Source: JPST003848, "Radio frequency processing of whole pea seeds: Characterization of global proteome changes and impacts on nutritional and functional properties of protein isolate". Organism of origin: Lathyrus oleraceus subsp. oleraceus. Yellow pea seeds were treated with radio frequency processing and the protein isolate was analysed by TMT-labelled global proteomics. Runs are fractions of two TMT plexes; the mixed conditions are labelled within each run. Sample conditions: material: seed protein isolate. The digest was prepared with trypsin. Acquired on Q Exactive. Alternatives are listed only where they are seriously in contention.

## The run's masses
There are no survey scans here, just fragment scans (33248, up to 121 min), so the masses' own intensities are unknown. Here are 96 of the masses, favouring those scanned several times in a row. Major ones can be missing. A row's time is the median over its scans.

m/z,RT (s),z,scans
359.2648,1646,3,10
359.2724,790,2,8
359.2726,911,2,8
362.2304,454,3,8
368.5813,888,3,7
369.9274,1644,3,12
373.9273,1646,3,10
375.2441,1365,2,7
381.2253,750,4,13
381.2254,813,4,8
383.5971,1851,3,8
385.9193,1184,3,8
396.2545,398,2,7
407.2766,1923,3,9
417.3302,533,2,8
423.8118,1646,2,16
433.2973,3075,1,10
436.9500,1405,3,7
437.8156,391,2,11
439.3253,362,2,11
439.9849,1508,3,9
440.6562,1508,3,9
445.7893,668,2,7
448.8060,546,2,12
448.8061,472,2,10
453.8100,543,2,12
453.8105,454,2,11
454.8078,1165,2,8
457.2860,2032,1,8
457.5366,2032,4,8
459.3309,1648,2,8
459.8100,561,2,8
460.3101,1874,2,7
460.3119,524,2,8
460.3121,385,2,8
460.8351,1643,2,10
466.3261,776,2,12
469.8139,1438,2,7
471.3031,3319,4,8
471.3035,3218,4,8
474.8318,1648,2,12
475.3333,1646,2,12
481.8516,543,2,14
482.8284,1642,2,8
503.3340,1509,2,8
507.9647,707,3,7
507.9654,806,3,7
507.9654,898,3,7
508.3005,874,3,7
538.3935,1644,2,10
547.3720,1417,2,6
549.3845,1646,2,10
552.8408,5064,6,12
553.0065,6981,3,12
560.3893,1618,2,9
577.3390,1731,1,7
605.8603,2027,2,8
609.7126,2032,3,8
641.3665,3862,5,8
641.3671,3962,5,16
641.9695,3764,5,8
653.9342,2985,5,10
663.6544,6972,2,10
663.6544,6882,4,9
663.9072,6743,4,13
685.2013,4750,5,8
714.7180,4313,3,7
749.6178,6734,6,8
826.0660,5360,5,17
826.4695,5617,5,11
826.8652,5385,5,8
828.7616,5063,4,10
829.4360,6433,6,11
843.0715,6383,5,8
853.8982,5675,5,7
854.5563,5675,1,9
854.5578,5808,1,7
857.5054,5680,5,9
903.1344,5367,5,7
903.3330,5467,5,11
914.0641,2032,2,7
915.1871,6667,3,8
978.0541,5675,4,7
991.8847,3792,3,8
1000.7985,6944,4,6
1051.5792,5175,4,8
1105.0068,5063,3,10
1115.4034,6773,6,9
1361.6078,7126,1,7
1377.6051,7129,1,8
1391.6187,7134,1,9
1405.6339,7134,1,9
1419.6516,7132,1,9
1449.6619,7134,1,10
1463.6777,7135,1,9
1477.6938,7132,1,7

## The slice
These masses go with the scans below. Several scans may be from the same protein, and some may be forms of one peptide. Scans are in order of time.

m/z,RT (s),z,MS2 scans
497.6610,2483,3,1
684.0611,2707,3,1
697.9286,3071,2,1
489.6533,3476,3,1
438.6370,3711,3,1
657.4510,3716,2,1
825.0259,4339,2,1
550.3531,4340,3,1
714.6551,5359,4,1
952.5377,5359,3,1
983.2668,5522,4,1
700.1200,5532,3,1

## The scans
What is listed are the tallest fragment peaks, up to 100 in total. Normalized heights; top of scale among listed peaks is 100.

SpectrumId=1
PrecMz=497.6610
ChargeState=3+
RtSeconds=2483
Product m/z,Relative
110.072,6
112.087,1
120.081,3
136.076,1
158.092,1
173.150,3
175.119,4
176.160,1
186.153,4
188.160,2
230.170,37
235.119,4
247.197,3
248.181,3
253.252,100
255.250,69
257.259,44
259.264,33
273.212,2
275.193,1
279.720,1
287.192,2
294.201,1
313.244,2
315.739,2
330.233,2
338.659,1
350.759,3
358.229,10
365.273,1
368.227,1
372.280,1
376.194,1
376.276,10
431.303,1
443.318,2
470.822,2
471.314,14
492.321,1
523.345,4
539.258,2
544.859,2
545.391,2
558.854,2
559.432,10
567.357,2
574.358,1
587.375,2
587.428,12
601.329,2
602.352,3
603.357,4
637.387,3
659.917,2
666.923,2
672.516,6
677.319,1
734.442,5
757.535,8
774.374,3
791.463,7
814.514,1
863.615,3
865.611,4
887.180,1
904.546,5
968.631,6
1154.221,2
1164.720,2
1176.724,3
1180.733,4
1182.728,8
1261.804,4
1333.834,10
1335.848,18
Explained peaks:
ion	m/z
imm(F)	120.081
whole tag	230.170
b2++	350.759
y1+	376.276
y2+	523.345
a1+	559.432
b1+	587.428
y3+	637.387
a2+	672.516
y4+	734.442
b3+	757.535
y5+	791.463
y6+	904.546
b5+	968.631
Top hit: [TMT6plex]-K[TMT6plex]LGPNFK[TMT6plex]
Assignment confidence: 0.99
Source protein: Uncharacterized protein (KIW84_040073, A0A9D5AMH6)
Likely interfering peptide: [TMT6plex]-GALMLPHYNSR, charge 3, m/z 496.60; its peaks: y1+ 175.119, b2+ 358.229, y3+ 376.194, b3+ 471.314, y4+ 539.258, b4+ 602.352

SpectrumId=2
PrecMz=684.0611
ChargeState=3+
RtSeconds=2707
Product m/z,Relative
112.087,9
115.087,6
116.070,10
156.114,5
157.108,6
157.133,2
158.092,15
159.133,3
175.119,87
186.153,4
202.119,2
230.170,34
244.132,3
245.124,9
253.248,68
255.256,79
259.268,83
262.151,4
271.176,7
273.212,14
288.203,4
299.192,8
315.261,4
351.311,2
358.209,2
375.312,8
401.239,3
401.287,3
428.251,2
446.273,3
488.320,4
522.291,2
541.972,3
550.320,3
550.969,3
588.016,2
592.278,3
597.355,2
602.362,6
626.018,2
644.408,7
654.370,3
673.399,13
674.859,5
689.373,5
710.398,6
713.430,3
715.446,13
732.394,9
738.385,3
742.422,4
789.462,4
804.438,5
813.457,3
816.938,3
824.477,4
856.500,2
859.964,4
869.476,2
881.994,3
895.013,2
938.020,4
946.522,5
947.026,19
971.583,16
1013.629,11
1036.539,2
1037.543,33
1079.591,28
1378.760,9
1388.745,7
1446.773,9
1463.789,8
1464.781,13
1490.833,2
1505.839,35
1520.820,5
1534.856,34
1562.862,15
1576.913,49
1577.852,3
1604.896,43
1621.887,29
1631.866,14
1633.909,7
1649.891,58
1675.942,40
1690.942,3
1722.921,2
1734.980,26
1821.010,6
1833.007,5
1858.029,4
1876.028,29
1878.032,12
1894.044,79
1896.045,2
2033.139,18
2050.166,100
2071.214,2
Explained peaks: none made
Top hit: unidentified

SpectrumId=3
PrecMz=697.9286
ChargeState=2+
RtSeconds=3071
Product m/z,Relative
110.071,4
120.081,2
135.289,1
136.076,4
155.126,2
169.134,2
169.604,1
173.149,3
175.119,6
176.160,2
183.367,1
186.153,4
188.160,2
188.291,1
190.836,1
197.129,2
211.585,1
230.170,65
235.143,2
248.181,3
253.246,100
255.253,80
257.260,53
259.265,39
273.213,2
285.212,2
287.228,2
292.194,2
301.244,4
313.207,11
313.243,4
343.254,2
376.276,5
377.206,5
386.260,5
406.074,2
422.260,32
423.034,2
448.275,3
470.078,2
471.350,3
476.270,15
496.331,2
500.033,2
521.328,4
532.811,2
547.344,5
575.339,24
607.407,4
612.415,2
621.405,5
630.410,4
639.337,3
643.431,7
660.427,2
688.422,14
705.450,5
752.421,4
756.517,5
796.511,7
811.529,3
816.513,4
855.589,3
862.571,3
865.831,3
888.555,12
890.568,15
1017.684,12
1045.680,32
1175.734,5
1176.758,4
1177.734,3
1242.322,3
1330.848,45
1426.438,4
Explained peaks:
ion	m/z
imm(Y)	136.076
whole tag	230.170
b1+	377.206
b2-CH4SO+	476.270
b3-CH4SO+	575.339
b3+	639.337
y4+	643.431
b4-CH4SO+	688.422
b4+	752.421
y5+	756.517
y6+	855.589
b5-CH4SO+	1045.680
Top hit: [TMT6plex]-M[Oxidation]YVLK[TMT6plex]PVA
Assignment confidence: 0.90
Source protein: Alpha-galactosidase (KIW84_033899, A0A9D4XZU2)

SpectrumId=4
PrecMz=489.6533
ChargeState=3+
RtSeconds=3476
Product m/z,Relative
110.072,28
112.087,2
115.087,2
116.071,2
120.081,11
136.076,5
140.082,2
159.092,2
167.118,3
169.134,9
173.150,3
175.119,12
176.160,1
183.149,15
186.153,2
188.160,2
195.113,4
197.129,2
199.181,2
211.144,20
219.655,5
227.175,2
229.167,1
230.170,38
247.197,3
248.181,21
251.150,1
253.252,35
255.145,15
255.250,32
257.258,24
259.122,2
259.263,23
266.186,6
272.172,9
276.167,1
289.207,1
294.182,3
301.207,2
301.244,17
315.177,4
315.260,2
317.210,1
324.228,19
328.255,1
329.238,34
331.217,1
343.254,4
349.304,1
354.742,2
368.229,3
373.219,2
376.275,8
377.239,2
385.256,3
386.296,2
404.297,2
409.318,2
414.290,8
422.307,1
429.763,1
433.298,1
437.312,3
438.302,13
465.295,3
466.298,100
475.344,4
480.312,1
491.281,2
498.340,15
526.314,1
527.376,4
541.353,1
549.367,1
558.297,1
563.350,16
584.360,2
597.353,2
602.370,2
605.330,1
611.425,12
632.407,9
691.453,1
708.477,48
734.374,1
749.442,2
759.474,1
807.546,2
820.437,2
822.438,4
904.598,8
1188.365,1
Explained peaks:
ion	m/z
imm(H)	110.072
imm(R-NH3)	112.087
int PP-CO	167.118
int PV-CO	169.134
y1+	175.119
int PL-CO	183.149
int PP	195.113
int PV	197.129
int LL-CO	199.181
int PL	211.144
int LL	227.175
whole tag	230.170
y2-NH3+	255.145
y2+	272.172
int PPV	294.182
a1+	301.244
int PLL	324.228
b1+	329.238
y6++	354.742
y3-NH3+	368.229
y3+	385.256
int PLLL	437.312
a2+	438.302
b2+	466.298
y4+	498.340
b3+	563.350
y5+	611.425
y6-NH3+	691.453
y6+	708.477
b5+	759.474
y7+	807.546
y8+	904.598
Top hit: [TMT6plex]-VHPPVPLLLPR
Assignment confidence: 0.99
Source protein: Cytochrome P450 (KIW84_044693, A0A9D5AT98)

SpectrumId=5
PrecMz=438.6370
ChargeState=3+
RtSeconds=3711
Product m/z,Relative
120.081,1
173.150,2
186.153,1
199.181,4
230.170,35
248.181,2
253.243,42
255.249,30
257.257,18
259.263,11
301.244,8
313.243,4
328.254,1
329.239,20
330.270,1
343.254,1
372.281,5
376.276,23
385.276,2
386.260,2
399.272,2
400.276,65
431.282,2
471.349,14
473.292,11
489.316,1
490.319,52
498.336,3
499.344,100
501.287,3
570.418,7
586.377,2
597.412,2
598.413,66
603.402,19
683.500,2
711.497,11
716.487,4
Explained peaks:
ion	m/z
whole tag	230.170
a1+	301.244
b1+	329.239
a2+	372.281
y1+	376.276
b2+	400.276
a3+	471.349
y2-NH3+	473.292
y2+	490.319
b3+	499.344
a4+	570.418
y3-NH3+	586.377
b4+	598.413
y3+	603.402
a5+	683.500
b5+	711.497
y4+	716.487
Top hit: [TMT6plex]-VAVVLLNK[TMT6plex]
Assignment confidence: 0.99
Source protein: Alpha-galactosidase (KIW84_033899, A0A9D4XZU2)

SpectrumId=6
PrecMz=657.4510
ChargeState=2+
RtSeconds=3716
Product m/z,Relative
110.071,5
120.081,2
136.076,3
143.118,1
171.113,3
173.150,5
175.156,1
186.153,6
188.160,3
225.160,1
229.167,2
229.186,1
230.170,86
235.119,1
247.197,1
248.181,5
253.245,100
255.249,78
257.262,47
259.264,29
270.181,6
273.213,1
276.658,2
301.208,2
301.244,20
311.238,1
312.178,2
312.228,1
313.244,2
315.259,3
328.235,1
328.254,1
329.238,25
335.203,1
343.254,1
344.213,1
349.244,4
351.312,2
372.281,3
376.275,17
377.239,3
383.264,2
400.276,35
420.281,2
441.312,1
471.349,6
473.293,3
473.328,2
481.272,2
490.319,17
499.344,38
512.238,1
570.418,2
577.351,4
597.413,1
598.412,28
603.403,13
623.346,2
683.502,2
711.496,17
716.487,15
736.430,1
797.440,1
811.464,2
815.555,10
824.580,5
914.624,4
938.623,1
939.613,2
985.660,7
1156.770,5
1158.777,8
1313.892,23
The same neutral mass as scan 5, in a different charge state and at about the same time. Shared peaks include that scan's b2+, b3+, b4+, b5+, y1+, y2+, y3+ and y4+.
Explained peaks:
ion	m/z
whole tag	230.170
int AVV	270.181
a1+	301.244
int VVL	312.228
b1+	329.238
a2+	372.281
y1+	376.275
int AVVL	383.264
b2+	400.276
a3+	471.349
y2-NH3+	473.293
y2+	490.319
b3+	499.344
a4+	570.418
b4+	598.412
y3+	603.403
a5+	683.502
b5+	711.496
y4+	716.487
y5+	815.555
b6+	824.580
y6+	914.624
b7+	938.623
y7+	985.660
prec+	1313.892
Top hit: [TMT6plex]-VAVVLLNK[TMT6plex]
Assignment confidence: 0.99
Source protein: Alpha-galactosidase (KIW84_033899, A0A9D4XZU2)

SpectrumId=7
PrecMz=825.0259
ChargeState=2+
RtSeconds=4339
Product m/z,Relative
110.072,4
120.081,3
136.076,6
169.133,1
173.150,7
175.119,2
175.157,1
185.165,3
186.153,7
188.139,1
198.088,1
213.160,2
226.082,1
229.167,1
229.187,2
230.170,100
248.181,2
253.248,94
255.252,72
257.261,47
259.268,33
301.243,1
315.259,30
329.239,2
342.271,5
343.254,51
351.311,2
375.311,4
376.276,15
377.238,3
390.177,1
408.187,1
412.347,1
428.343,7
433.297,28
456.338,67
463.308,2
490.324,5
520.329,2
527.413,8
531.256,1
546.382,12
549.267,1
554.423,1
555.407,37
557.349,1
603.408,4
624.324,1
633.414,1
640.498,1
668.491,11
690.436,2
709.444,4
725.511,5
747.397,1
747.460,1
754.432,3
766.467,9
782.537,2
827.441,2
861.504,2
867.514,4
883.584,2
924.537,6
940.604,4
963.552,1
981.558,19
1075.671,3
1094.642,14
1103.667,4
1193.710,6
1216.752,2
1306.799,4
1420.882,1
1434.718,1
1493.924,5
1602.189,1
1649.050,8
Explained peaks:
ion	m/z
imm(Y)	136.076
int LV-CO	185.165
int LV	213.160
whole tag	230.170
a1+	315.259
b1+	343.254
y1+	376.276
a2+	428.343
y2+	433.297
b2+	456.338
a3+	527.413
y3+	546.382
b3+	555.407
a4+	640.498
b4+	668.491
y4+	709.444
b5+	725.511
y5+	766.467
b6+	782.537
y6+	867.514
b7+	883.584
y7+	924.537
b8+	940.604
y8-H2O+	963.552
y8+	981.558
a9+	1075.671
y9+	1094.642
b9+	1103.667
y10+	1193.710
b10+	1216.752
y11+	1306.799
prec+	1649.050
Top hit: [TMT6plex]-ILVLGGTGYLGK[TMT6plex]
Assignment confidence: 0.99
Source protein: Phenylcoumaran benzylic ether reductase Betv6 (KIW84_024590, A0A9D5BCX8)

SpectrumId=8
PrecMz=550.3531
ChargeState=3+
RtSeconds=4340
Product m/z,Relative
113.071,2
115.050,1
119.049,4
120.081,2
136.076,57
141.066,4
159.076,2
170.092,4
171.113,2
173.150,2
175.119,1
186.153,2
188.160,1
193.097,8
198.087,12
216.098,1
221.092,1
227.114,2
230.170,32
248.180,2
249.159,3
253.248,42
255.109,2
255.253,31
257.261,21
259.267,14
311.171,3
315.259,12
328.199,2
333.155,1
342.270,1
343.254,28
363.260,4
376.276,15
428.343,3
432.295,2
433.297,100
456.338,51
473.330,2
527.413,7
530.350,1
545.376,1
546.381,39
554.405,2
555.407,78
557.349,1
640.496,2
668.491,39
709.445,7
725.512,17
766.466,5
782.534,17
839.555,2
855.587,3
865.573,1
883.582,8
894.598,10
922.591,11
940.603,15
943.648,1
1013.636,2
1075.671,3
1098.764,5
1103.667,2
The same neutral mass as scan 7, in a different charge state and at about the same time. The peaks in common include that scan's b7+, b8+, b9+, y1+, y2+, y3+, y4+ and y5+.
Explained peaks:
ion	m/z
int GG	115.050
imm(Y)	136.076
int GT-H2O	141.066
int GT	159.076
int LG	171.113
int GY-CO	193.097
int GGT-H2O	198.087
int GGT	216.098
int GY	221.092
whole tag	230.170
a1+	315.259
b1+	343.254
y1+	376.276
a2+	428.343
y2+	433.297
b2+	456.338
a3+	527.413
y3+	546.381
b3+	555.407
a4+	640.496
b4+	668.491
y4+	709.445
b5+	725.512
y5+	766.466
b6+	782.534
a7+	855.587
b7-H2O+	865.573
b7+	883.582
b8-H2O+	922.591
b8+	940.603
a9+	1075.671
b9+	1103.667
Top hit: [TMT6plex]-ILVLGGTGYLGK[TMT6plex]
Assignment confidence: 0.99
Source protein: Phenylcoumaran benzylic ether reductase Betv6 (KIW84_024590, A0A9D5BCX8)

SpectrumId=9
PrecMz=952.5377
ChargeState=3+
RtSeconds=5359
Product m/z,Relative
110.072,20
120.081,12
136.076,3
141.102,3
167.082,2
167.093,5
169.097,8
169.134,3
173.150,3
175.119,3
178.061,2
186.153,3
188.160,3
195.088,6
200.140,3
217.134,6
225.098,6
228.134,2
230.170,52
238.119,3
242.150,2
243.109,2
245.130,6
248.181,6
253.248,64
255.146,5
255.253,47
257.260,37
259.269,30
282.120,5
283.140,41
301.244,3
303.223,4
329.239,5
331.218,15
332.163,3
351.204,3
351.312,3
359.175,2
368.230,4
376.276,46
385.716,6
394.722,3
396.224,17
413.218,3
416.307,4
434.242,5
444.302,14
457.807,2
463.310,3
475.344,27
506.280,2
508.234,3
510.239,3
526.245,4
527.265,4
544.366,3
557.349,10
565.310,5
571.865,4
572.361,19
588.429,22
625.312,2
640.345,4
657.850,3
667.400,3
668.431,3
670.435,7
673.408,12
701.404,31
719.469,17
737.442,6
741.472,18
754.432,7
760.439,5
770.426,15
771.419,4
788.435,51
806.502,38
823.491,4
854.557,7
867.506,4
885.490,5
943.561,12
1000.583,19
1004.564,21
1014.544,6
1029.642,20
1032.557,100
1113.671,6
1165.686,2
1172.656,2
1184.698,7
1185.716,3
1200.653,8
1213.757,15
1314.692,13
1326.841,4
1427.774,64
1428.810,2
Explained peaks:
ion	m/z
imm(H)	110.072
imm(F)	120.081
int PA-CO	141.102
int GH-CO	167.093
int PA	169.097
int GH	195.088
int NL-CO	200.140
int PF-CO	217.134
int HS	225.098
int NL	228.134
whole tag	230.170
int IQ	242.150
int PF	245.130
int GHS	282.120
int PAN	283.140
a1+	303.223
b1+	331.218
int SPF	332.163
int NLM	359.175
y1+	376.276
int PANL	396.224
int PFPA	413.218
a2+	416.307
b2+	444.302
y2+	475.344
int PFPAN	527.265
a3+	544.366
b3+	572.361
y3+	588.429
int PFPANL	640.345
a4+	673.408
b4+	701.404
y4+	719.469
a5+	760.439
b5-H2O+	770.426
b5+	788.435
y5+	806.502
b6+	885.490
y6+	943.561
y7+	1000.583
a7+	1004.564
b7-H2O+	1014.544
b7+	1032.557
y8+	1113.671
a9+	1172.656
y9+	1184.698
b9+	1200.653
b10+	1314.692
b11+	1427.774
Top hit: [TMT6plex]-TIQESPFPANLMLALGHSMLVK[TMT6plex]
Assignment confidence: 0.99
Source protein: Phenylcoumaran benzylic ether reductase Betv6 (KIW84_024590, A0A9D5BCX8)

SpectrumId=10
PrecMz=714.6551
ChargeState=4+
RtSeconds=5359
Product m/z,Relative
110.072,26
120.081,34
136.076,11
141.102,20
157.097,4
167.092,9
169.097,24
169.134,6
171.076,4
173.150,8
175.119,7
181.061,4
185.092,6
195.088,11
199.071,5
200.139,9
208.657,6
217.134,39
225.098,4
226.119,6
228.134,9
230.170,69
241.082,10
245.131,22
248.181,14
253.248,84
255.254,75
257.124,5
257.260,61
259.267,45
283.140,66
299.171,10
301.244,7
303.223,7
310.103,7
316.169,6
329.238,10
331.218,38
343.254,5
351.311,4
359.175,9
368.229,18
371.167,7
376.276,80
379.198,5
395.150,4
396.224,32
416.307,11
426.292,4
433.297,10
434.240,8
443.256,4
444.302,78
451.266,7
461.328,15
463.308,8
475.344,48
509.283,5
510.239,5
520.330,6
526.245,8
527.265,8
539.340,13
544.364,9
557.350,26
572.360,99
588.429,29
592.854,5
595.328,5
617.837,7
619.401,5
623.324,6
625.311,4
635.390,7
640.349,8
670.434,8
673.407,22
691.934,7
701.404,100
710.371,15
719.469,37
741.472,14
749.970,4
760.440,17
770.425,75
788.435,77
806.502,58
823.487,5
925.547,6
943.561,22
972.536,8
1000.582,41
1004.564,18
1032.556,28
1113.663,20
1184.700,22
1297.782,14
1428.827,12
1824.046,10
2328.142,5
The same neutral mass as scan 9, in a different charge state and at about the same time. The peaks in common include that scan's y2+, y3+, y4+, y5+, y6+, y7+, y8+ and y9+.
Explained peaks:
ion	m/z
imm(H)	110.072
imm(F)	120.081
int PA-CO	141.102
int SP-CO	157.097
int GH-CO	167.092
int PA	169.097
int SP	185.092
int GH	195.088
int NL-CO	200.139
int PF-CO	217.134
int HS	225.098
int NL	228.134
whole tag	230.170
int PF	245.131
int PAN	283.140
int ANL	299.171
a1+	303.223
int MLA	316.169
b1+	331.218
int NLM	359.175
y1+	376.276
int PANL	396.224
a2+	416.307
b2-H2O+	426.292
b2+	444.302
y2+	475.344
int PFPAN	527.265
a3+	544.364
b3+	572.360
y3+	588.429
y9++	592.854
int PFPANL	640.349
a4+	673.407
b4+	701.404
y4+	719.469
a5+	760.440
b5-H2O+	770.425
b5+	788.435
y5+	806.502
y6-H2O+	925.547
y6+	943.561
y7+	1000.582
a7+	1004.564
b7+	1032.556
y8+	1113.663
y9+	1184.700
y10+	1297.782
y11+	1428.827
y15+	1824.046
Top hit: [TMT6plex]-TIQESPFPANLMLALGHSMLVK[TMT6plex]
Assignment confidence: 0.99
Source protein: Phenylcoumaran benzylic ether reductase Betv6 (KIW84_024590, A0A9D5BCX8)

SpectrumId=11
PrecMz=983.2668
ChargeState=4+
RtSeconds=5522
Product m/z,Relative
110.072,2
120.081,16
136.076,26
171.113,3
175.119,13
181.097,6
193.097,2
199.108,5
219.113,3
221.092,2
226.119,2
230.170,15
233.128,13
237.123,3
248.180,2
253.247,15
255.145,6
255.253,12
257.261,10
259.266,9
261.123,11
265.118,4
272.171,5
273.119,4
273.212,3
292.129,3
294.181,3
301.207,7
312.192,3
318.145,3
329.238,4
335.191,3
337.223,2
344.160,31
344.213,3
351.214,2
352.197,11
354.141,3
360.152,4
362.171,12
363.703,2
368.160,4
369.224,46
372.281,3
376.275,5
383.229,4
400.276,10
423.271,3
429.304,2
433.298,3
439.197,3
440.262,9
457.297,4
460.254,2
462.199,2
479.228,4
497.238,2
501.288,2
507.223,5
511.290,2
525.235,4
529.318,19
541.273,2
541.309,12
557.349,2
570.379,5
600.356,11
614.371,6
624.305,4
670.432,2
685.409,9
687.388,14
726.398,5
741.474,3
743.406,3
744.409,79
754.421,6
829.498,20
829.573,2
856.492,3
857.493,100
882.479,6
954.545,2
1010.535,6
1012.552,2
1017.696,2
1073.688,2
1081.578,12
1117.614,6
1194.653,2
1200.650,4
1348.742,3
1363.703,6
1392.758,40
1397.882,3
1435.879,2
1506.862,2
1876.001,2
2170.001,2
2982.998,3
Explained peaks:
ion	m/z
imm(F)	120.081
imm(Y)	136.076
int GI	171.113
y1+	175.119
int PT-H2O	181.097
int GY-CO	193.097
int PT	199.108
int AF	219.113
int GY	221.092
whole tag	230.170
int PY-CO	233.128
int YT-CO	237.123
y2-NH3+	255.145
int PY	261.123
int YT	265.118
y2+	272.171
int SNA	273.119
a1+	273.212
int AGY	292.129
int LPT-H2O	294.181
b1+	301.207
int LPT	312.192
int PYT-H2O	344.160
y3-H2O+	351.214
y3-NH3+	352.197
int SSNA	360.152
int PYT	362.171
int GYF	368.160
y3+	369.224
a2+	372.281
int PTLA	383.229
b2+	400.276
int FAGY	439.197
y4+	440.262
int PTLAQ	511.290
int PYTY	525.235
b3+	529.318
y5+	541.309
b4+	600.356
int PYTYV	624.305
b5+	687.388
b6-H2O+	726.398
b6+	744.409
y7+	754.421
a7+	829.498
b7+	857.493
y8+	882.479
b8+	954.545
y9+	1010.535
y10+	1081.578
b9+	1117.614
y11+	1194.653
b10-H2O+	1200.650
b11-H2O+	1363.703
y13+	1392.758
Top hit: [TMT6plex]-AVEASGIPYTYVSSNAFAGYFLPTLAQQNVTAPPR
Assignment confidence: 0.99
Source protein: Phenylcoumaran benzylic ether reductase Betv6 (KIW84_024590, A0A9D5BCX8)

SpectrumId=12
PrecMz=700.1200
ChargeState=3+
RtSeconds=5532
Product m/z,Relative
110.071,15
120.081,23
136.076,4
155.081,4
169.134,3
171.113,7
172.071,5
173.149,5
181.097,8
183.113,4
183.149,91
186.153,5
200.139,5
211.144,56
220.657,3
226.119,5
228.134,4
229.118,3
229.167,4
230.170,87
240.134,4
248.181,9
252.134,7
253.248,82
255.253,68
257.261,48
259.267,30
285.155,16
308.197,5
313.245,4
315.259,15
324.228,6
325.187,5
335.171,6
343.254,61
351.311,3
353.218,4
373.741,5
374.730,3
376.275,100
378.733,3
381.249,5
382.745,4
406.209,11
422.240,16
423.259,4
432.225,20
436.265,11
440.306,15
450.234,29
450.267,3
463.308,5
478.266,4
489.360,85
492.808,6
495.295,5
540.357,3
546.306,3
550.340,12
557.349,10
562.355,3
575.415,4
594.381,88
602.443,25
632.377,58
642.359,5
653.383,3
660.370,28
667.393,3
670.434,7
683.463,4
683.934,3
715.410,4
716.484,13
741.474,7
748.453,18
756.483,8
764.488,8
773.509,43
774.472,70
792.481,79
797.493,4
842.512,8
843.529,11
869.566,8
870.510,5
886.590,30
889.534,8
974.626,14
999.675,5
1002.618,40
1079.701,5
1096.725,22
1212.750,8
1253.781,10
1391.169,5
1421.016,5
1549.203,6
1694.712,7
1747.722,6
Explained peaks:
ion	m/z
int PG	155.081
int IG	171.113
int GN	172.071
int PL-CO	183.149
int NL-CO	200.139
int PL	211.144
int NL	228.134
whole tag	230.170
int PPG	252.134
int IGN	285.155
int PLP	308.197
a1+	315.259
int LPI	324.228
b1+	343.254
y1+	376.275
int PIIG	381.249
b2+	440.306
int PPGPT	450.234
y2+	489.360
int PIIGN	495.295
y8-NH3++	540.357
b4+	594.381
y3+	602.443
y4+	716.484
y5-NH3+	756.483
a6+	764.488
y5+	773.509
b6-H2O+	774.472
b6+	792.481
y6-NH3+	869.566
y6+	886.590
b7+	889.534
a8+	974.626
y7+	999.675
b8+	1002.618
y8-NH3+	1079.701
y8+	1096.725
b10+	1212.750
Top hit: [TMT6plex]-LPPGPTPLPIIGNLLK[TMT6plex]
Assignment confidence: 0.99
Source protein: Cytochrome P450 (KIW84_044693, A0A9D5AT98)

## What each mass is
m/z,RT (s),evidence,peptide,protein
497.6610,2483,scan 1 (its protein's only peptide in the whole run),[TMT6plex]-K[TMT6plex]LGPNFK[TMT6plex],Uncharacterized protein (A0A9D5AMH6) (rests on one peptide)
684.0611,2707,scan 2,unknown,-
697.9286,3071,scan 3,[TMT6plex]-M[Oxidation]YVLK[TMT6plex]PVA,Alpha-galactosidase (A0A9D4XZU2)
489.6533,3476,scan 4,[TMT6plex]-VHPPVPLLLPR,Cytochrome P450 (A0A9D5AT98)
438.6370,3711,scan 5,[TMT6plex]-VAVVLLNK[TMT6plex],Alpha-galactosidase (A0A9D4XZU2)
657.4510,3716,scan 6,[TMT6plex]-VAVVLLNK[TMT6plex],Alpha-galactosidase (A0A9D4XZU2)
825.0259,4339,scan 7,[TMT6plex]-ILVLGGTGYLGK[TMT6plex],Phenylcoumaran benzylic ether reductase Betv6 (A0A9D5BCX8)
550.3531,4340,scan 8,[TMT6plex]-ILVLGGTGYLGK[TMT6plex],Phenylcoumaran benzylic ether reductase Betv6 (A0A9D5BCX8)
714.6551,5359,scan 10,[TMT6plex]-TIQESPFPANLMLALGHSMLVK[TMT6plex],Phenylcoumaran benzylic ether reductase Betv6 (A0A9D5BCX8)
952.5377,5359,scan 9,[TMT6plex]-TIQESPFPANLMLALGHSMLVK[TMT6plex],Phenylcoumaran benzylic ether reductase Betv6 (A0A9D5BCX8)
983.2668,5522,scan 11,[TMT6plex]-AVEASGIPYTYVSSNAFAGYFLPTLAQQNVTAPPR,Phenylcoumaran benzylic ether reductase Betv6 (A0A9D5BCX8)
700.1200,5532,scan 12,[TMT6plex]-LPPGPTPLPIIGNLLK[TMT6plex],Cytochrome P450 (A0A9D5AT98)

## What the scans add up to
- Scans 3, 5 and 6: 2 peptides of Alpha-galactosidase (KIW84_033899, A0A9D4XZU2). These scans cover residues 339-346 and 398-405 of its 405 residues.
- Scans 4 and 12: 2 peptides of Cytochrome P450 (KIW84_044693, A0A9D5AT98). These scans cover residues 40-55 and 370-380 of its 507 residues.
- Scans 7, 8, 9, 10 and 11: 3 peptides of Phenylcoumaran benzylic ether reductase Betv6 (KIW84_024590, A0A9D5BCX8). These scans cover residues 7-18, 139-173 and 251-272 of its 308 residues.